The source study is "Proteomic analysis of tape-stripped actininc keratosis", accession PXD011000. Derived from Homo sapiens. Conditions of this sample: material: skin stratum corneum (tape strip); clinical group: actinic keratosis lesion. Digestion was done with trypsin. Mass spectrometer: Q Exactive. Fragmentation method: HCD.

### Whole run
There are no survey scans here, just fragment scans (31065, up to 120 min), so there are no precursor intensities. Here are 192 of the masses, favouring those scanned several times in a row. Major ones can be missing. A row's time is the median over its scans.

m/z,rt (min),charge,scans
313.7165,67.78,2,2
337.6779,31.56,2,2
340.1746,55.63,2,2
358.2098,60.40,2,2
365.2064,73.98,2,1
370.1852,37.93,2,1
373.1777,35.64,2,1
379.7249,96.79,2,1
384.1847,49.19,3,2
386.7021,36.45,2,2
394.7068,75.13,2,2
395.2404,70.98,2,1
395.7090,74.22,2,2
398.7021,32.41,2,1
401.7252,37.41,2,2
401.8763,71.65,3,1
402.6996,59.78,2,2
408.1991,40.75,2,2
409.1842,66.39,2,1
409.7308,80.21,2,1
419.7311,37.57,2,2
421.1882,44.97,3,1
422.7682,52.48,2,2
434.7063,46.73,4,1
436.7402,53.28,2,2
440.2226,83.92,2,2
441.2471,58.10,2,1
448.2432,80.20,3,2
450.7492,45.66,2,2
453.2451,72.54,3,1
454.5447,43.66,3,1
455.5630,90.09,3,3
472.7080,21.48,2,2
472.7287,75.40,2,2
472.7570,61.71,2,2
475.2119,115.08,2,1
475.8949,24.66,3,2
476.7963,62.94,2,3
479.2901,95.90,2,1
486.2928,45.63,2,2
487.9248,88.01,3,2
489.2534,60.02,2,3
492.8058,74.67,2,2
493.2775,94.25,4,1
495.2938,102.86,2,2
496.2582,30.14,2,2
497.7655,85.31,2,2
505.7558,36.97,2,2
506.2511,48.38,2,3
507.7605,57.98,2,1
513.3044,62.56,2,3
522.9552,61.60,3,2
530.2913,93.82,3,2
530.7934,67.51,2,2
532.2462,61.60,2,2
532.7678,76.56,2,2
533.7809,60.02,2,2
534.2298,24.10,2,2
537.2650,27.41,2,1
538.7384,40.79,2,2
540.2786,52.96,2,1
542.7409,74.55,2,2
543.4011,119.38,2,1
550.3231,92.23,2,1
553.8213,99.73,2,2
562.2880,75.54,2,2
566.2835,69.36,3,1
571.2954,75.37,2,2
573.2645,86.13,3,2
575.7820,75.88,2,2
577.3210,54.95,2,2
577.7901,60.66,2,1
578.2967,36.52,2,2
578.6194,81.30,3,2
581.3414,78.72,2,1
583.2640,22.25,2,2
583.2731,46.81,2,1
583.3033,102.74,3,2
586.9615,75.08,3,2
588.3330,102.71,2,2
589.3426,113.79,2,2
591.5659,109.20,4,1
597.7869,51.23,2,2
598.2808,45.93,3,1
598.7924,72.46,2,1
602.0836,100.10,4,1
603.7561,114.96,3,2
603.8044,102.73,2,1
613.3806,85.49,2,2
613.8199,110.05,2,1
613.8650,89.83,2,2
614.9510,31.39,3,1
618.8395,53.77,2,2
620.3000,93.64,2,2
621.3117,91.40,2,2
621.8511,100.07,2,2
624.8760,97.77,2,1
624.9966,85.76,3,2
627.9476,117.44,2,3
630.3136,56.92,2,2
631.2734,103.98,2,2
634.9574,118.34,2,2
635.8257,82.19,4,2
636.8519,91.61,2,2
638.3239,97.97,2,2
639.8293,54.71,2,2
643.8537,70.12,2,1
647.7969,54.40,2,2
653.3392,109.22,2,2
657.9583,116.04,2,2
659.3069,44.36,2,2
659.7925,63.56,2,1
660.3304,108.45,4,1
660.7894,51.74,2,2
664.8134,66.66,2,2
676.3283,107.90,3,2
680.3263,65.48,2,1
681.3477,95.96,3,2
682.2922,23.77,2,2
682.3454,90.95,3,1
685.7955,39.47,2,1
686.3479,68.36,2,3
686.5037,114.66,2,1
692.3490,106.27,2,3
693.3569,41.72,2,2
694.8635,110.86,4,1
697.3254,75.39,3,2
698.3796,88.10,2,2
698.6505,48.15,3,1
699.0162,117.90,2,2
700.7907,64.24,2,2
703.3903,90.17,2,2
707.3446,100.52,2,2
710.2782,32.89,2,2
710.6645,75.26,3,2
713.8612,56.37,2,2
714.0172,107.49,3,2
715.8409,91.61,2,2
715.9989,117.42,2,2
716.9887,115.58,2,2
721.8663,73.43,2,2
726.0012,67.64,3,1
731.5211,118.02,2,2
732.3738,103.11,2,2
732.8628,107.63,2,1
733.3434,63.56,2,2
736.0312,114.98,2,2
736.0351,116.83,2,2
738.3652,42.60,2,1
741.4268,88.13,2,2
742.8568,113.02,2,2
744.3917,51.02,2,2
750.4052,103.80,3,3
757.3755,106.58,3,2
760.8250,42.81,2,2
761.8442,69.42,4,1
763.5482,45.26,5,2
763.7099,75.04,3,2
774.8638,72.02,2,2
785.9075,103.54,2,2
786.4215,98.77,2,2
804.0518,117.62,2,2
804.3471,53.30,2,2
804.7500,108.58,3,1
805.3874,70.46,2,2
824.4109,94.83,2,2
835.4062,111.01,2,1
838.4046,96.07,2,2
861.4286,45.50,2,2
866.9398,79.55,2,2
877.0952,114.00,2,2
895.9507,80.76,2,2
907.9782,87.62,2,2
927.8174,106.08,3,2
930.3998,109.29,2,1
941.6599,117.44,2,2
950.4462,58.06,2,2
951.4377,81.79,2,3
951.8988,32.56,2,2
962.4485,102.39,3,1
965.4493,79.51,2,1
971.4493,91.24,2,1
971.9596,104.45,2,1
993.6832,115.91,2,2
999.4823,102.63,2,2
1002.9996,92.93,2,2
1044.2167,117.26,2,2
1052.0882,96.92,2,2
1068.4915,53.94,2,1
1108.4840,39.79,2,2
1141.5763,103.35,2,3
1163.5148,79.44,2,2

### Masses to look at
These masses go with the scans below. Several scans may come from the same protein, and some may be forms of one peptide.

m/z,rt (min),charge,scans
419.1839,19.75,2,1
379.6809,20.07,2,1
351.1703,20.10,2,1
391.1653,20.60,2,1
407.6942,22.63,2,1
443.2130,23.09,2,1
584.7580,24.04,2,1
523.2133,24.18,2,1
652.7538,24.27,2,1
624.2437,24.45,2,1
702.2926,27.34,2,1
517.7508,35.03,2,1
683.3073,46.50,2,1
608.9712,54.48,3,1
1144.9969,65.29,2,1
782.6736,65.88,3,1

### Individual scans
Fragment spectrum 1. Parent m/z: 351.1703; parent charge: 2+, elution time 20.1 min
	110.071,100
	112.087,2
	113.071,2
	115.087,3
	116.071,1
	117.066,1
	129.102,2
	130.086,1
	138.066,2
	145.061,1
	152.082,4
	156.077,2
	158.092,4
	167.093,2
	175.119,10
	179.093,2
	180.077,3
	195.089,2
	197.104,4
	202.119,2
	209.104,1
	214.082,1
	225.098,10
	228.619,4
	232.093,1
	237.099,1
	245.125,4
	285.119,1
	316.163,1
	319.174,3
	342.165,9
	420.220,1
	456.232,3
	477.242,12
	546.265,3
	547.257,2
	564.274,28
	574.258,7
Candidate peptides:
- HSGSASR (confident)
Source protein: Filaggrin (FLG, P20930)
Peak identities:
imm(H): 110.07
y6: 564.27
y5: 477.24
b2: 225.10
y1: 175.12
parent-H2O^2+: 342.17
y1-NH3: 158.09
y2-NH3: 245.13
a2: 197.10
y6-H2O: 546.27
imm(R-NH3): 112.09
internal-SG: 145.06
y4: 420.22
internal-SGS-H2O: 214.08
y3-NH3: 316.16
internal-SGS: 232.09
internal-SG-CO: 117.07

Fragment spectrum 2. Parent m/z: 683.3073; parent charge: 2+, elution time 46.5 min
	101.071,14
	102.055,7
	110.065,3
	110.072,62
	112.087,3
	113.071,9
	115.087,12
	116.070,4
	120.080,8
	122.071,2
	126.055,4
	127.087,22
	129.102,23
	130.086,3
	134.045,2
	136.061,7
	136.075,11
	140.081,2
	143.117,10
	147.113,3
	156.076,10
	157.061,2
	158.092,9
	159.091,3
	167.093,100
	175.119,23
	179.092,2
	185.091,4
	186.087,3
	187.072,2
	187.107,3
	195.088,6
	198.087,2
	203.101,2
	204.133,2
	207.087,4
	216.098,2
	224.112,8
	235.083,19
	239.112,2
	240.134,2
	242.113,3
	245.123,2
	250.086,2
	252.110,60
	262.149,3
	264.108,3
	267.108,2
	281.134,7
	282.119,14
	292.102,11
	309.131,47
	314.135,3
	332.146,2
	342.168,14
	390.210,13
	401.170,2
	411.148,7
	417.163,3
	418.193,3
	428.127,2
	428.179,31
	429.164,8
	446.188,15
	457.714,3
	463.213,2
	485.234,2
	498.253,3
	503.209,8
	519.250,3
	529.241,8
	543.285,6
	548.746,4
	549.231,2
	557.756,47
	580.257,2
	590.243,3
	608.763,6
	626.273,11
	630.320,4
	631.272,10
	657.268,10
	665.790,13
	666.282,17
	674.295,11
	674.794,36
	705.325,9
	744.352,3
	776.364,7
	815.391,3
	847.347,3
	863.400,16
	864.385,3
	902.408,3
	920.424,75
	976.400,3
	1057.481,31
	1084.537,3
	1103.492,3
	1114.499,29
Candidate peptides:
- NHH[Carbamidomethyl]GSAWEQSR (possible)
- NH[Carbamidomethyl]HGSAWEQSR (unlikely)
Too few site-determining ions to place the modification firmly.
Source protein: Filaggrin (FLG, P20930), if the peptide is right
Peak identities for the first candidate:
y8: 920.42
imm(H): 110.07
b2: 252.11
y9^2+: 557.76
parent-NH3^2+: 674.79
b3-H2O: 428.18
y9: 1114.50
y1: 175.12
b2-NH3: 235.08
y7: 863.40
b3: 446.19
imm(Q): 101.07
y3: 390.21
y10^2+: 626.27
parent-H2O^2+: 674.30
y5: 705.33
y1-NH3: 158.09
b3-NH3: 429.16
b4: 503.21
a2: 224.11
y6: 776.36
imm(E): 102.06
y9-H2O^2+: 548.75
imm(R-NH3): 112.09
y2: 262.15
a3: 418.19
y8-H2O: 902.41
imm(W): 159.09
b7: 847.35
b5: 590.24
b8: 976.40
y4: 519.25
y2-NH3: 245.12
internal-QS-H2O: 198.09
y9-NH3^2+: 549.23
internal-HH[Carbamidomethyl]: 332.15
internal-QS: 216.10

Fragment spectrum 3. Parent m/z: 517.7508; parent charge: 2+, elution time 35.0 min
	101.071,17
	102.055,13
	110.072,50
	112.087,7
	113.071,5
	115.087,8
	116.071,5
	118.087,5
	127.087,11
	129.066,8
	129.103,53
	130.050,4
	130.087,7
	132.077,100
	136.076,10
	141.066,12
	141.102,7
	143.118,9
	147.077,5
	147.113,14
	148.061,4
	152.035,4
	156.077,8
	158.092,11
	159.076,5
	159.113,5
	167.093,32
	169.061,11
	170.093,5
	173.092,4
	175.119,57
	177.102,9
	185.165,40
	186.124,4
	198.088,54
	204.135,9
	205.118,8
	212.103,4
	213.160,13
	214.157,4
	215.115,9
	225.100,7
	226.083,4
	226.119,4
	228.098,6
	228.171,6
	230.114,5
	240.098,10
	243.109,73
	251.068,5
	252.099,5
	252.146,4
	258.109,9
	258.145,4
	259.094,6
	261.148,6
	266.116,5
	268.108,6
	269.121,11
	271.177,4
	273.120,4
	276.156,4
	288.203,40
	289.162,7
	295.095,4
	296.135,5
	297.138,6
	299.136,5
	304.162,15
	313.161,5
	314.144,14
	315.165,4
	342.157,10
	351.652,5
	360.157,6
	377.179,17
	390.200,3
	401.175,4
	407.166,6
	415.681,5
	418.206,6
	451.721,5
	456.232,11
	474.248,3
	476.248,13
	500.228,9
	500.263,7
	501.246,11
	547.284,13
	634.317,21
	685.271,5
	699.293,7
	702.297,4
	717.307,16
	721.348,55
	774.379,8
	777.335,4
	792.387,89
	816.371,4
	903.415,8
Candidate peptides:
- [Carbamidomethyl]-GQASSAVSDR (unlikely)
Source protein: Filaggrin (FLG, P20930), if the peptide is right
Peak identities:
y8: 792.39
b2: 243.11
y1: 175.12
y7: 721.35
y6: 634.32
imm(Q): 101.07
y3: 377.18
b3: 314.14
y5: 547.28
y4: 476.25
y1-NH3: 158.09
a2: 215.12
y9-NH3: 903.42
y8-H2O: 774.38
imm(R-NH3): 112.09
b2-H2O: 225.10
b3-H2O: 296.14
y9-H2O^2+: 451.72
b2-NH3: 226.08
b4: 401.18
internal-SAV: 258.15
y2-NH3: 273.12

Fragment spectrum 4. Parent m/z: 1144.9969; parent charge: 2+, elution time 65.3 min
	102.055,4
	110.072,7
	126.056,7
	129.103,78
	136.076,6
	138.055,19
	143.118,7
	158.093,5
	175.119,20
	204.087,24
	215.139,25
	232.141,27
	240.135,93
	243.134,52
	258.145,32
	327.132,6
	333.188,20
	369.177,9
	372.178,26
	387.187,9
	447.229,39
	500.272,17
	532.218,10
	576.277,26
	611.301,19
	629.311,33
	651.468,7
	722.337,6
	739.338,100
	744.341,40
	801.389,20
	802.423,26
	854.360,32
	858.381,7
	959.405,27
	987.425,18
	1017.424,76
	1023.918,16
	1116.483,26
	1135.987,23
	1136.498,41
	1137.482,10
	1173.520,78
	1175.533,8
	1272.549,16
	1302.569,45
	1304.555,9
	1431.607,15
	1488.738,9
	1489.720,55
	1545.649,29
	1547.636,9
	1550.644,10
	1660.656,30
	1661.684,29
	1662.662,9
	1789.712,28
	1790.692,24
Candidate peptides:
- LEEKEDNEEGVYDYENTGR (confident)
Source protein: Filaggrin (FLG, P20930)
Peak identities:
y6: 739.34
internal-EK-H2O: 240.14
y10: 1173.52
y8: 1017.42
b2: 243.13
y11: 1302.57
parent-NH3^2+: 1136.50
b6: 744.34
y4: 447.23
b5: 629.31
y7: 854.36
internal-EK: 258.15
y14: 1660.66
y13: 1545.65
y15: 1789.71
y2: 232.14
y16^2+: 959.41
b9: 1116.48
b3: 372.18
y5: 576.28
a2: 215.14
parent-H2O^2+: 1135.99
y1: 175.12
y3: 333.19
b5-H2O: 611.30
b8: 987.43
b4: 500.27
y17^2+: 1023.92
b11: 1272.55
y12: 1431.61
b13: 1550.64
internal-EEK: 387.19
internal-EEK-H2O: 369.18
b7: 858.38
imm(Y): 136.08
y1-NH3: 158.09
imm(E): 102.06

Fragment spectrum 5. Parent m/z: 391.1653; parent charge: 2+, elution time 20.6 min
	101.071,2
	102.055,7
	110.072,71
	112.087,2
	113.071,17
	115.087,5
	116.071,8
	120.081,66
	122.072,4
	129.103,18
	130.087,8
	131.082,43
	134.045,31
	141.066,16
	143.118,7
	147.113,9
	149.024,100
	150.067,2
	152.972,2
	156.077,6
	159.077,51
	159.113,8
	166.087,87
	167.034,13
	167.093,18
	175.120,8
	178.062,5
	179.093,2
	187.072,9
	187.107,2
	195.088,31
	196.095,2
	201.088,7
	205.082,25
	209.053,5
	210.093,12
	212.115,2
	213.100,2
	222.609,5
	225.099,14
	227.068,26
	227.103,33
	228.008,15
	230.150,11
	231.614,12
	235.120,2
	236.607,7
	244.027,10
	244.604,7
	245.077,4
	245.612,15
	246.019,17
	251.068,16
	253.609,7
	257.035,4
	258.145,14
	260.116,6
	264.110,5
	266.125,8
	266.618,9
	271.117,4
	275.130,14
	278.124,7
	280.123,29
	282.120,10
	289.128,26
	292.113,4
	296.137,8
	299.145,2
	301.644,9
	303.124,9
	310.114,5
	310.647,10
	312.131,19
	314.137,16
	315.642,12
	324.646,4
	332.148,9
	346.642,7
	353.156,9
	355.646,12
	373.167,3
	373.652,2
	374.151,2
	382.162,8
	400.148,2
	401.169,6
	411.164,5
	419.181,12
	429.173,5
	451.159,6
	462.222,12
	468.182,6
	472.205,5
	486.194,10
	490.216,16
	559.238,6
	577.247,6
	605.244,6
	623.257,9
Candidate peptides:
- ASHGHSAD (confident)
Source protein: Filaggrin (FLG, P20930)
Peak identities:
imm(H): 110.07
b2: 159.08
a2: 131.08
y1: 134.05
b6-H2O^2+: 280.12
b6^2+: 289.13
y2: 205.08
y6^2+: 312.13
b2-H2O: 141.07
b5: 490.22
b5^2+: 245.61
a5: 462.22
b7-H2O^2+: 315.64
internal-SHGH: 419.18
y7^2+: 355.65
y5: 486.19
internal-SHG: 282.12
internal-HGH: 332.15
y6-H2O^2+: 303.12
y2-H2O: 187.07
b4: 353.16
y6: 623.26
b3: 296.14
parent-H2O^2+: 382.16
y7-H2O^2+: 346.64
b3-H2O: 278.12
b5-H2O^2+: 236.61
y6-H2O: 605.24
b6-H2O: 559.24
b6: 577.25
y5-H2O: 468.18
y4-H2O: 411.16
y4: 429.17
internal-SHG-H2O: 264.11
b5-H2O: 472.21
y3: 292.11
b7^2+: 324.65

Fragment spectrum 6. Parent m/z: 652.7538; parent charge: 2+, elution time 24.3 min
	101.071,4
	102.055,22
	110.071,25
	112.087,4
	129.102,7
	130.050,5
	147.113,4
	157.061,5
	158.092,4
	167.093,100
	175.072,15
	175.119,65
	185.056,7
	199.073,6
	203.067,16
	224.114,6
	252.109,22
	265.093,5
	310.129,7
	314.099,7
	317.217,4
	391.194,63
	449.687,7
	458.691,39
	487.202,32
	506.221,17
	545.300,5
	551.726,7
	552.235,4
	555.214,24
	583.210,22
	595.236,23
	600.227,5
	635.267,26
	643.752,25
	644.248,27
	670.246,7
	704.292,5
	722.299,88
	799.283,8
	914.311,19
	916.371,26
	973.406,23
Candidate peptides:
- DSEGH[Carbamidomethyl]SEDSER (likely)
Source protein: Filaggrin (FLG, P20930), if the peptide is right
Peak identities:
y6: 722.30
y1: 175.12
y3: 391.19
y7^2+: 458.69
y8^2+: 487.20
parent-NH3^2+: 644.25
y5: 635.27
y7: 916.37
imm(H): 110.07
parent-H2O^2+: 643.75
a5: 555.21
y8: 973.41
y10^2+: 595.24
b5: 583.21
imm(E): 102.06
internal-GH[Carbamidomethyl]: 252.11
b8: 914.31
y4: 506.22
b2: 203.07
a2: 175.07
b7: 799.28
b2-H2O: 185.06
b3-H2O: 314.10
y7-H2O^2+: 449.69
y9^2+: 551.73
b6: 670.25
internal-GH[Carbamidomethyl]-CO: 224.11
y6-H2O: 704.29
imm(R-NH3): 112.09
y1-NH3: 158.09

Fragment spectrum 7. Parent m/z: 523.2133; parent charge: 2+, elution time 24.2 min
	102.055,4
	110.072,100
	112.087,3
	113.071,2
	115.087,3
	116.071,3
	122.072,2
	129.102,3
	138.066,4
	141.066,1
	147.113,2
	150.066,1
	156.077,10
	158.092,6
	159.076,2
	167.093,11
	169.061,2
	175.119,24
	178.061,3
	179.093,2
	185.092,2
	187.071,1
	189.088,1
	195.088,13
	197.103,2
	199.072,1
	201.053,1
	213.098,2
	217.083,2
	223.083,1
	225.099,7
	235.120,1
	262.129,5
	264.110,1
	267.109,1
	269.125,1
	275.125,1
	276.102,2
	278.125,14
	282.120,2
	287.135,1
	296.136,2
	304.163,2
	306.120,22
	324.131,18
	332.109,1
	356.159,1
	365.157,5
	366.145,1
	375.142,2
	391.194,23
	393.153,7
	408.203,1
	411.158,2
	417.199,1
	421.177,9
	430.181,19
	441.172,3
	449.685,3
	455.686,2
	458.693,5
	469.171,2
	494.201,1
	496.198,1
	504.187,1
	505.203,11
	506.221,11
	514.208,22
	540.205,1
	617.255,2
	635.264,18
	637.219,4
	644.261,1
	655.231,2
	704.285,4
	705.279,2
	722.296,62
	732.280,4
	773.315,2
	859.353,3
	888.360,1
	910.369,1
Candidate peptides:
- EGHSEDSER (confident)
Source protein: Filaggrin (FLG, P20930)
Peak identities:
imm(H): 110.07
y6: 722.30
y1: 175.12
y3: 391.19
parent-H2O^2+: 514.21
b3-H2O: 306.12
y7^2+: 430.18
b3: 324.13
y5: 635.26
internal-GH: 195.09
y4: 506.22
internal-GH-CO: 167.09
y7-H2O^2+: 421.18
internal-HS: 225.10
b4-H2O: 393.15
y1-NH3: 158.09
y8^2+: 458.69
y6-H2O: 704.29
a1: 102.06
b6-H2O: 637.22
y7: 859.35
y8-H2O^2+: 449.69
imm(R-NH3): 112.09
internal-SE: 217.08
b2-H2O: 169.06
b4: 411.16
a3: 296.14
y5-H2O: 617.26
y2: 304.16
internal-HSED: 469.17
internal-HS-CO: 197.10
a2: 159.08
internal-GHS: 282.12
b6: 655.23
y2-NH3: 287.14
internal-SE-CO: 189.09
b2: 187.07
internal-SED: 332.11
internal-SE-H2O: 199.07
internal-GHS-H2O: 264.11
b5: 540.21

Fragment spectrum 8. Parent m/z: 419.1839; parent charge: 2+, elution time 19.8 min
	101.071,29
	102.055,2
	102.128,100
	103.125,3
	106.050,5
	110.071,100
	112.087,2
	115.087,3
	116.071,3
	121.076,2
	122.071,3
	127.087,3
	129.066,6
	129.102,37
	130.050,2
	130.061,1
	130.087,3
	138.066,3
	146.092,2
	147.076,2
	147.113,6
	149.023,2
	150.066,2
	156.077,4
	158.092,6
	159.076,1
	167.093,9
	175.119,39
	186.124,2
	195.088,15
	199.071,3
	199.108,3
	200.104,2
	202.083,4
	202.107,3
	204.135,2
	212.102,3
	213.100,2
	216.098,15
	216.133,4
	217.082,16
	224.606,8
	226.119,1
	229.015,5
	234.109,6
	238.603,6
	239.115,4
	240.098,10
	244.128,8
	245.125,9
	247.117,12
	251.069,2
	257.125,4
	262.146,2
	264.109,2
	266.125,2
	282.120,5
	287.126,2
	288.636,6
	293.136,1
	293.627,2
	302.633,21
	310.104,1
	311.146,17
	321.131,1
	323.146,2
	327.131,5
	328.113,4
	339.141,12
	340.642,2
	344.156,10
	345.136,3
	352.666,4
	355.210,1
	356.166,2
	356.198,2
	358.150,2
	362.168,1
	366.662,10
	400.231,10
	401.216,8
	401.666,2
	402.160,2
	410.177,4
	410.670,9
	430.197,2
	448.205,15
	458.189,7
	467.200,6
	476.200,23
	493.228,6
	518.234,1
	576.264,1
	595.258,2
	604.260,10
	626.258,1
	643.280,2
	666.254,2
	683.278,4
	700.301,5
Candidate peptides:
- HGSGHQQS (confident)
Source protein: Filaggrin (FLG, P20930)
Peak identities:
imm(H): 110.07
imm(Q): 101.07
b5: 476.20
b6^2+: 302.63
a4: 311.15
y2-NH3: 217.08
a5: 448.21
y2-H2O: 216.10
b2: 195.09
b4: 339.14
y3-H2O: 344.16
b7^2+: 366.66
b6: 604.26
a2: 167.09
parent-NH3^2+: 410.67
b5-H2O: 458.19
y2: 234.11
b5^2+: 238.60
y7: 700.30
b3: 282.12
y1: 106.05
y7-NH3: 683.28
parent-H2O^2+: 410.18
internal-GSG: 202.08
y3-NH3: 345.14
b7-NH3^2+: 358.15
b6-H2O^2+: 293.63
internal-GHQ: 323.15
y6: 643.28
b3-H2O: 264.11
a6: 576.26
y3: 362.17
y6-NH3: 626.26
b4-H2O: 321.13

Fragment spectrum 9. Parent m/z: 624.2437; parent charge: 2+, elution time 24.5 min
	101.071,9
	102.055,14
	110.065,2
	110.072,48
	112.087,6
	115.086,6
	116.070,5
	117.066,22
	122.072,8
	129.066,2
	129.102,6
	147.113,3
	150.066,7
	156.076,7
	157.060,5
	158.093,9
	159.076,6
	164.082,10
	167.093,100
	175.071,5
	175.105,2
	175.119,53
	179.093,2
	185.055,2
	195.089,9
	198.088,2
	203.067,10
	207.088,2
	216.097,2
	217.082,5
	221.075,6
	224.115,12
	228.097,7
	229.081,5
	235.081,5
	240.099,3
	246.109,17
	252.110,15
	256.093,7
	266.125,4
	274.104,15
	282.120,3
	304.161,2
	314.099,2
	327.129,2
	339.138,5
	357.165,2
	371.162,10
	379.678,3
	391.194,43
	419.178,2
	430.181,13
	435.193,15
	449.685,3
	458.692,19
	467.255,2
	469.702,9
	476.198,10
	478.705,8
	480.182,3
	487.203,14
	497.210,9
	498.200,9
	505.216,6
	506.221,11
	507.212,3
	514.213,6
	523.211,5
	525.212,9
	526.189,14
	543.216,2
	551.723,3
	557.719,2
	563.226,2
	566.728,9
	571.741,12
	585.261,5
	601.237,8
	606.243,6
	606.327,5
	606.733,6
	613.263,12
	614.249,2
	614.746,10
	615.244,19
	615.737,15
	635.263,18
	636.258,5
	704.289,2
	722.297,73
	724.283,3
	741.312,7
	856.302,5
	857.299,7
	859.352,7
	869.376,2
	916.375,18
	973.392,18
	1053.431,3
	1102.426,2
Relative to scan 7, the neutral mass is about 202.06 Da heavier. Shared peaks include that scan's y2, y3, y4, y5, y6, y7, y7^2+ and y8^2+. Shifted by that mass: that scan's b3 to 526.19 (b5 here), b6 to 857.30 (b8 here).
Candidate peptides:
- DSEGHSEDSER (confident)
Source protein: Filaggrin (FLG, P20930)
Peak identities:
internal-GH-CO: 167.09
y6: 722.30
y1: 175.12
imm(H): 110.07
y3: 391.19
y8^2+: 458.69
y8: 916.38
y5: 635.26
internal-SEG: 274.10
b5: 526.19
imm(E): 102.06
y7^2+: 430.18
y4: 506.22
b2: 203.07
y10^2+: 566.73
internal-GH: 195.09
y1-NH3: 158.09
internal-SEG-H2O: 256.09
y7: 859.35
b8: 857.30
imm(R-NH3): 112.09
y9-H2O^2+: 514.21
y9^2+: 523.21
internal-SE: 217.08
a2: 175.07
y8-H2O^2+: 449.69
internal-GHS: 282.12
y2: 304.16
b3-H2O: 314.10
y6-H2O: 704.29
b2-H2O: 185.06
y10-H2O^2+: 557.72

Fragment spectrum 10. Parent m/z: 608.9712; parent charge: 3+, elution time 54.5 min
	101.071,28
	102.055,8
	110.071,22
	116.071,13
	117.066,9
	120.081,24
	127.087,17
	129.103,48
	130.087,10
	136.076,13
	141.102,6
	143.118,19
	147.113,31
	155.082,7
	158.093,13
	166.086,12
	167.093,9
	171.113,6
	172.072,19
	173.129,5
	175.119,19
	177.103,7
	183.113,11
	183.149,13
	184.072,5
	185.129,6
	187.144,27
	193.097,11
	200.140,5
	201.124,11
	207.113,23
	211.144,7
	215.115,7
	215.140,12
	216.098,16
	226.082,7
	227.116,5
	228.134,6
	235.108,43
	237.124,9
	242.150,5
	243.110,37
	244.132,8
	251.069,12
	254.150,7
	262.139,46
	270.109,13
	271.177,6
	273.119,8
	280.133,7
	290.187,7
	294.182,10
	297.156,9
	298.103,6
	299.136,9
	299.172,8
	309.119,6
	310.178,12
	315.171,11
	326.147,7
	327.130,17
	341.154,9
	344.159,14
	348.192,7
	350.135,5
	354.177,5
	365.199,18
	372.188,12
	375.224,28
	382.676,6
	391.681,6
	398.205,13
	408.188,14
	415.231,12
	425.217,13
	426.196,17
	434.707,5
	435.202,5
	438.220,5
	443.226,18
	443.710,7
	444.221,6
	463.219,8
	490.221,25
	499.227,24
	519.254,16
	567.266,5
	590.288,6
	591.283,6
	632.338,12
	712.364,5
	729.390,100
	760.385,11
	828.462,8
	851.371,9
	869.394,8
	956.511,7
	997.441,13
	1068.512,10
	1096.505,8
Candidate peptides:
- SRH[Carbamidomethyl]ENTSQVPLQESR (possible)
- [Carbamidomethyl]-SRHENTSQVPLQESR (unlikely)
Too few site-determining ions to place the modification firmly.
Source protein: Filaggrin (FLG, P20930), if the peptide is right
Peak identities for the first candidate:
y6: 729.39
imm(Q): 101.07
b8-H2O^2+: 490.22
b8^2+: 499.23
imm(H): 110.07
y1: 175.12
y6^2+: 365.20
b7-H2O^2+: 426.20
y4: 519.25
y1-NH3: 158.09
b8: 997.44
y5: 632.34
b7-H2O: 851.37
b5^2+: 341.15
y7: 828.46
imm(E): 102.06
b7: 869.39
b9: 1096.51
y8: 956.51
b6^2+: 391.68
b6-H2O^2+: 382.68
y6-NH3: 712.36
b4: 567.27
b7^2+: 435.20
b2-NH3: 227.12
b3: 438.22

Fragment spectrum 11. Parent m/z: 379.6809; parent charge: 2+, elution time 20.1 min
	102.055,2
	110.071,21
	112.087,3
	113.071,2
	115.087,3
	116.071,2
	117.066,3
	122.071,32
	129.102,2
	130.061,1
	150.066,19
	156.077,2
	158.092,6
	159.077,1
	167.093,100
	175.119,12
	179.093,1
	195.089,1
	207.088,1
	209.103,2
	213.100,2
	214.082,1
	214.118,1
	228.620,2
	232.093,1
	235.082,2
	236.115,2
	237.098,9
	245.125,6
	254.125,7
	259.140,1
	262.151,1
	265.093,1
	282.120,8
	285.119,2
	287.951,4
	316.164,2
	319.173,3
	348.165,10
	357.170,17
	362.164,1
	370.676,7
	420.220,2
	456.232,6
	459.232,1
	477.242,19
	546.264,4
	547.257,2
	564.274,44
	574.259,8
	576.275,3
Candidate peptides:
- [Carbamidomethyl]-HSGSASR (possible)
- H[Carbamidomethyl]SGSASR (possible)
Too few site-determining ions to place the modification firmly.
Source protein: Filaggrin (FLG, P20930)
Peak identities for the first candidate:
a1: 167.09
y6: 564.27
imm(H): 110.07
y5: 477.24
y1: 175.12
b2: 282.12
a2: 254.13
parent-H2O^2+: 370.68
y1-NH3: 158.09
y2-NH3: 245.13
y6-H2O: 546.26
imm(R-NH3): 112.09
y4: 420.22
y3-NH3: 316.16
y2: 262.15
y5-H2O: 459.23
internal-SGS: 232.09
b1: 195.09
internal-SGS-H2O: 214.08
internal-SA: 159.08

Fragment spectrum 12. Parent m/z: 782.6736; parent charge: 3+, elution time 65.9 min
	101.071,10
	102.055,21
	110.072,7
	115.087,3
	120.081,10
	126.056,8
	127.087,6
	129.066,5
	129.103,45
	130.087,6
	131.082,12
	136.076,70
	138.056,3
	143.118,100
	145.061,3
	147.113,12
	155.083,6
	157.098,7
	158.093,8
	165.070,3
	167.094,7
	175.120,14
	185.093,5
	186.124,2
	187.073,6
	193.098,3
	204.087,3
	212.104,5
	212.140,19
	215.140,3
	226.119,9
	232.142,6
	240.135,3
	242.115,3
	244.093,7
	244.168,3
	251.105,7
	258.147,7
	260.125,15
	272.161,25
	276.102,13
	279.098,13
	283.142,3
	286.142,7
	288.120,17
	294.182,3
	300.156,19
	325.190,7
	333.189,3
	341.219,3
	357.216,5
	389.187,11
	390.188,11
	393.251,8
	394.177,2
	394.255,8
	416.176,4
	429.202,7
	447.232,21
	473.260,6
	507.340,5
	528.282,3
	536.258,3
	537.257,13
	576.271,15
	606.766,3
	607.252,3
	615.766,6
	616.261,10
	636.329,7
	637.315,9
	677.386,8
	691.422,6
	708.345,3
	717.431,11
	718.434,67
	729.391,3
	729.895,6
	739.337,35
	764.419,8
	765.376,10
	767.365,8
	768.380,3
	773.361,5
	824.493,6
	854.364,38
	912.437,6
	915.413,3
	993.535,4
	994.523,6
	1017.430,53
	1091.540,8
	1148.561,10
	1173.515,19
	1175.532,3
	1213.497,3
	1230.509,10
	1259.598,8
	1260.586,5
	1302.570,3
Compared with scan 4, this peptide measures about 57.02 Da heavier. Shared peaks include that scan's y3, y4, y5, y6, y7, y8, y10 and y11. Moved by the same mass: that scan's b2 to 300.16, b3 to 429.20, b7 to 915.41.
Candidate peptides:
- [Carbamidomethyl]-LEEKEDNEEGVYDYENTGR (likely)
Source protein: Filaggrin (FLG, P20930), if the peptide is right
Peak identities:
a1: 143.12
imm(Y): 136.08
y8: 1017.43
internal-GV-CO: 129.10
y7: 854.36
y6: 739.34
a2: 272.16
y4: 447.23
imm(E): 102.06
y10: 1173.52
b2: 300.16
y5: 576.27
y1: 175.12
internal-YD: 279.10
b10: 1230.51
y1-NH3: 158.09
b3: 429.20
internal-GV: 157.10
internal-YD-CO: 251.11
internal-EGV: 286.14
internal-EK: 258.15
internal-NE: 244.09
b10^2+: 615.77
y2: 232.14
internal-EG: 187.07
internal-EK-H2O: 240.14
b10-NH3: 1213.50
b10-NH3^2+: 607.25
b7: 915.41
y11: 1302.57
y3: 333.19
b10-H2O^2+: 606.77

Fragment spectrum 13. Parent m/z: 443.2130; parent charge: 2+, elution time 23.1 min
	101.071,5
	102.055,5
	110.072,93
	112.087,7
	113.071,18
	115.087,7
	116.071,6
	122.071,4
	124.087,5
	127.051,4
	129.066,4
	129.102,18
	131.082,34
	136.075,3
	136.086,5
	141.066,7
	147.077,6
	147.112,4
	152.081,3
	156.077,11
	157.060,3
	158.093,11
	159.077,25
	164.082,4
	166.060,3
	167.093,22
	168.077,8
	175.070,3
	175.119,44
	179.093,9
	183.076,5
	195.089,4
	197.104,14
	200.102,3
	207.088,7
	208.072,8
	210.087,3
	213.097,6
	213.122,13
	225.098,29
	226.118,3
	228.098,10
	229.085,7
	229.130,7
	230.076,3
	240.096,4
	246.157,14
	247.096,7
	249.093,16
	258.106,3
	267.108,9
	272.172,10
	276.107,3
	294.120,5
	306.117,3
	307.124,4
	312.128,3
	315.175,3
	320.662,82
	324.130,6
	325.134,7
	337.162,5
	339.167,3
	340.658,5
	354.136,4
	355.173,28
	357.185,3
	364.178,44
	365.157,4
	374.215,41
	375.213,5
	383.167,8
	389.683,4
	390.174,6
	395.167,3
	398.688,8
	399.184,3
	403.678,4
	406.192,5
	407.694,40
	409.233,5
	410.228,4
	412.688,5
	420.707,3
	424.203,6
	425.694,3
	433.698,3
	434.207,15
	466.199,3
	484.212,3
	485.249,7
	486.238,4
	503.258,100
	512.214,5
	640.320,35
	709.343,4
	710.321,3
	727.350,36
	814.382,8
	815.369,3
Candidate peptides:
- ASSHEQAR (confident)
Source protein: Filaggrin (FLG, P20930)
Peak identities:
y4: 503.26
imm(H): 110.07
y5^2+: 320.66
y6^2+: 364.18
y1: 175.12
y3: 374.22
y7^2+: 407.69
y6: 727.35
y5: 640.32
a2: 131.08
internal-SH: 225.10
y6-H2O^2+: 355.17
b2: 159.08
parent-H2O^2+: 434.21
internal-SH-CO: 197.10
y2: 246.16
y1-NH3: 158.09
b3-H2O: 228.10
internal-HE: 267.11
y7: 814.38
y7-H2O^2+: 398.69
b4: 383.17
y4-H2O: 485.25
b2-H2O: 141.07
internal-SH-H2O: 207.09
imm(R-NH3): 112.09
y2-NH3: 229.13
internal-SS-CO: 147.08
b5: 512.21
imm(Q): 101.07
imm(E): 102.06
y6-H2O: 709.34
b4-H2O: 365.16
y3-NH3: 357.19
y6-NH3: 710.32
internal-QA: 200.10
a5: 484.21
internal-SS: 175.07
b6-NH3^2+: 312.13
internal-SS-H2O: 157.06
internal-HEQ: 395.17
y7-NH3^2+: 399.18

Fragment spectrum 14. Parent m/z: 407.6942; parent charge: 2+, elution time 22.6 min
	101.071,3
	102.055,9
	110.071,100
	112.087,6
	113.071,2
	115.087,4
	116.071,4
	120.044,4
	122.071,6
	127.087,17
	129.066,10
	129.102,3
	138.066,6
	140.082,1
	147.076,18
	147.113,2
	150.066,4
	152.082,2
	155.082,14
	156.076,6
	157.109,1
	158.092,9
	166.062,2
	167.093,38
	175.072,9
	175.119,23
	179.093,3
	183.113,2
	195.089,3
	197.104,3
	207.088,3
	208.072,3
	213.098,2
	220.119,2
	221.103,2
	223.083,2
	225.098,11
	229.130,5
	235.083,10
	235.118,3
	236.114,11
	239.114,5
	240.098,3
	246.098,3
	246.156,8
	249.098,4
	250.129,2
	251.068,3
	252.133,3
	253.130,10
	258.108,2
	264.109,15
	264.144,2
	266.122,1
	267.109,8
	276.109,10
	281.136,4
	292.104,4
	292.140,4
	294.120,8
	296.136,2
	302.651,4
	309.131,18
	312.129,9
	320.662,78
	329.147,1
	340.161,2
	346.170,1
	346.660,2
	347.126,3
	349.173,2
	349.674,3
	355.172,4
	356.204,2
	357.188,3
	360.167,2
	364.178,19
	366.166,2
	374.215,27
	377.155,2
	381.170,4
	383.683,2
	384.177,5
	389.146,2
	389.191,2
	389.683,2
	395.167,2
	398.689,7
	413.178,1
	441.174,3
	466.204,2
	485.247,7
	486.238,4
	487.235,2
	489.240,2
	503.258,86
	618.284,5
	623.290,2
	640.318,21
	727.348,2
Against scan 13, the neutral mass is about 71.04 Da lighter. Recurring here: that scan's y1, y2, y3, y4, y5, y5^2+, y6 and y6^2+. Moved by the same mass: that scan's b4 to 312.13 (b3 here), b5 to 441.17 (b4 here).
Candidate peptides:
- SSHEQAR (confident)
Source protein: Filaggrin (FLG, P20930)
Peak identities:
imm(H): 110.07
y4: 503.26
y5^2+: 320.66
y3: 374.22
y1: 175.12
y5: 640.32
y6^2+: 364.18
a2: 147.08
internal-SH: 225.10
b3: 312.13
y1-NH3: 158.09
imm(E): 102.06
b2: 175.07
b3-H2O: 294.12
y2: 246.16
internal-HE: 267.11
parent-H2O^2+: 398.69
y4-H2O: 485.25
imm(R-NH3): 112.09
y2-NH3: 229.13
internal-HE-CO: 239.11
y6-H2O^2+: 355.17
internal-HE-H2O: 249.10
internal-SH-CO: 197.10
b4: 441.17
internal-EQ-H2O: 240.10
y3-NH3: 357.19
y4^2+: 252.13
internal-SH-H2O: 207.09
imm(Q): 101.07
internal-HEQ: 395.17
y3-H2O: 356.20
internal-EQ: 258.11
y6: 727.35
internal-HEQ-H2O: 377.16
y5-NH3: 623.29
internal-HEQA: 466.20
y1-H2O: 157.11
a4: 413.18
internal-EQA: 329.15

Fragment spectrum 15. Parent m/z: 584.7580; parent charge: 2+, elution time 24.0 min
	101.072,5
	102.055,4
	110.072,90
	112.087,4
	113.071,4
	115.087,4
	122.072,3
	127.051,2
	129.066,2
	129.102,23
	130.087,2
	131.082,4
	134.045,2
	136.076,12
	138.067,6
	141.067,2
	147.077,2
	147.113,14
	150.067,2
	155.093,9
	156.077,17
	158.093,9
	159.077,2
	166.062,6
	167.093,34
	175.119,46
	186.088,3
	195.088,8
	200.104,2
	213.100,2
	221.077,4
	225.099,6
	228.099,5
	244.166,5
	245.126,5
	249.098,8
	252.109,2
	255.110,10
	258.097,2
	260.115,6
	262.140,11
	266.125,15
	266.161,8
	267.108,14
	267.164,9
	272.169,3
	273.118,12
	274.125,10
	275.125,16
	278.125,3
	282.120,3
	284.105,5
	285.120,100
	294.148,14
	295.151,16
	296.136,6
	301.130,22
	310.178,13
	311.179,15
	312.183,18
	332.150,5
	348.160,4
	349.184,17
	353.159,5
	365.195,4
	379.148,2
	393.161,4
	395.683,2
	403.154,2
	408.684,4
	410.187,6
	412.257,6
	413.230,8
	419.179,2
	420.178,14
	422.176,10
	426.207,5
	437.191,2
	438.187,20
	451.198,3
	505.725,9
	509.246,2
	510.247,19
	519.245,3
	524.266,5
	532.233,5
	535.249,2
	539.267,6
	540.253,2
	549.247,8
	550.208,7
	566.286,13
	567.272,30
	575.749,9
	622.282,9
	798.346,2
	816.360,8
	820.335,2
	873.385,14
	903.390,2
Compared with scan 5, the neutral mass is about 387.19 Da heavier. The peaks in common include that scan's b2, b3 and b4. Moved by the same mass, divided by the ion's charge: that scan's y4 to 816.36 (y7 here), y5 to 873.39 (y8 here), y6^2+ to 505.73 (y9^2+ here), y7^2+ to 549.25 (y10^2+ here).
Candidate peptides:
- ASHGH[Carbamidomethyl]SADSSR (probable)
Source protein: Filaggrin (FLG, P20930)
Peak identities:
imm(H): 110.07
y1: 175.12
y3: 349.18
y8: 873.39
b5^2+: 274.13
y1-NH3: 158.09
y9^2+: 505.73
parent-H2O^2+: 575.75
y6: 622.28
y7: 816.36
y10^2+: 549.25
b3: 296.14
b4: 353.16
y2-NH3: 245.13
a2: 131.08
y7^2+: 408.68
imm(R-NH3): 112.09
b3-H2O: 278.13
internal-SHG: 282.12
b8: 820.34
b2-H2O: 141.07
b2: 159.08
y5: 535.25
y7-H2O: 798.35
y8^2+: 437.19

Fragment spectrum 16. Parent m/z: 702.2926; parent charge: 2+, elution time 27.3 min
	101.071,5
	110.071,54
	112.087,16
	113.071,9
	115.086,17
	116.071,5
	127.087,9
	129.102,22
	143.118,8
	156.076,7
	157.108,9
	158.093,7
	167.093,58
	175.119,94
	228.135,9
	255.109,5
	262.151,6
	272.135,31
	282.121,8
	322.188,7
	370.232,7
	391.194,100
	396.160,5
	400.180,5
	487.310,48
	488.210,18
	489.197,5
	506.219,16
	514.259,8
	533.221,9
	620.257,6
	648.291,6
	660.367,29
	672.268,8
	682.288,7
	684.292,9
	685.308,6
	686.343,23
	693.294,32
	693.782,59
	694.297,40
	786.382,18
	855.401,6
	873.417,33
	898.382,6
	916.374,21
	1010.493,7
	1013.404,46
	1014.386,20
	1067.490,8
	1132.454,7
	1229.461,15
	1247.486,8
Relative to scan 9, the neutral mass is about 156.10 Da heavier. Recurring here: that scan's y1, y3, y4 and y8. Moved by the same mass: that scan's b5 to 682.29 (b6 here), b8 to 1013.40 (b9 here).
Candidate peptides:
- RDSEGHSEDSER (confident)
Source protein: Filaggrin (FLG, P20930)
Peak identities:
y3: 391.19
y1: 175.12
parent-NH3^2+: 693.78
imm(H): 110.07
b9: 1013.40
parent-H2O^2+: 693.29
b2: 272.14
y8: 916.37
b4: 488.21
imm(R-NH3): 112.09
y4: 506.22
b11: 1229.46
y1-H2O: 157.11
y11: 1247.49
internal-GHS: 282.12
b6: 682.29
y10: 1132.45
y1-NH3: 158.09
b8: 898.38
b2-NH3: 255.11
y4-NH3: 489.20

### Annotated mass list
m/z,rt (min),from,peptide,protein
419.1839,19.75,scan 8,HGSGHQQS,FLG
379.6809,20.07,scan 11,[Carbamidomethyl]-HSGSASR (site uncertain),FLG
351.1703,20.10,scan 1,HSGSASR,FLG
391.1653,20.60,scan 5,ASHGHSAD,FLG
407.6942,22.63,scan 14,SSHEQAR,FLG
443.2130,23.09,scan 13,ASSHEQAR,FLG
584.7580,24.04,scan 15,ASHGH[Carbamidomethyl]SADSSR,FLG
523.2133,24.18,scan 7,EGHSEDSER,FLG
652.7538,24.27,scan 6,DSEGH[Carbamidomethyl]SEDSER (uncertain),"FLG, if the peptide is right"
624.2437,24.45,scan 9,DSEGHSEDSER,FLG
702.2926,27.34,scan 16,RDSEGHSEDSER,FLG
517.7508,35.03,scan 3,[Carbamidomethyl]-GQASSAVSDR (only a guess),"FLG, if the peptide is right"
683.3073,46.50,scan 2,NHH[Carbamidomethyl]GSAWEQSR (only a guess),"FLG, if the peptide is right"
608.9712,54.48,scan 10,SRH[Carbamidomethyl]ENTSQVPLQESR (uncertain),"FLG, if the peptide is right"
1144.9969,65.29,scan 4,LEEKEDNEEGVYDYENTGR,FLG
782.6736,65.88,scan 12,[Carbamidomethyl]-LEEKEDNEEGVYDYENTGR (uncertain),"FLG, if the peptide is right"

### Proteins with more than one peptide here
- Scans 1, 4, 5, 7, 8, 9, 11, 13, 14, 15 and 16: 10 peptides of Filaggrin (FLG, P20930). These scans cover residues 204-222, 301-319, 344-354, 370-377 and 384-391 of its 4061 residues. Scans 2, 3, 6, 10 and 12 may belong here too.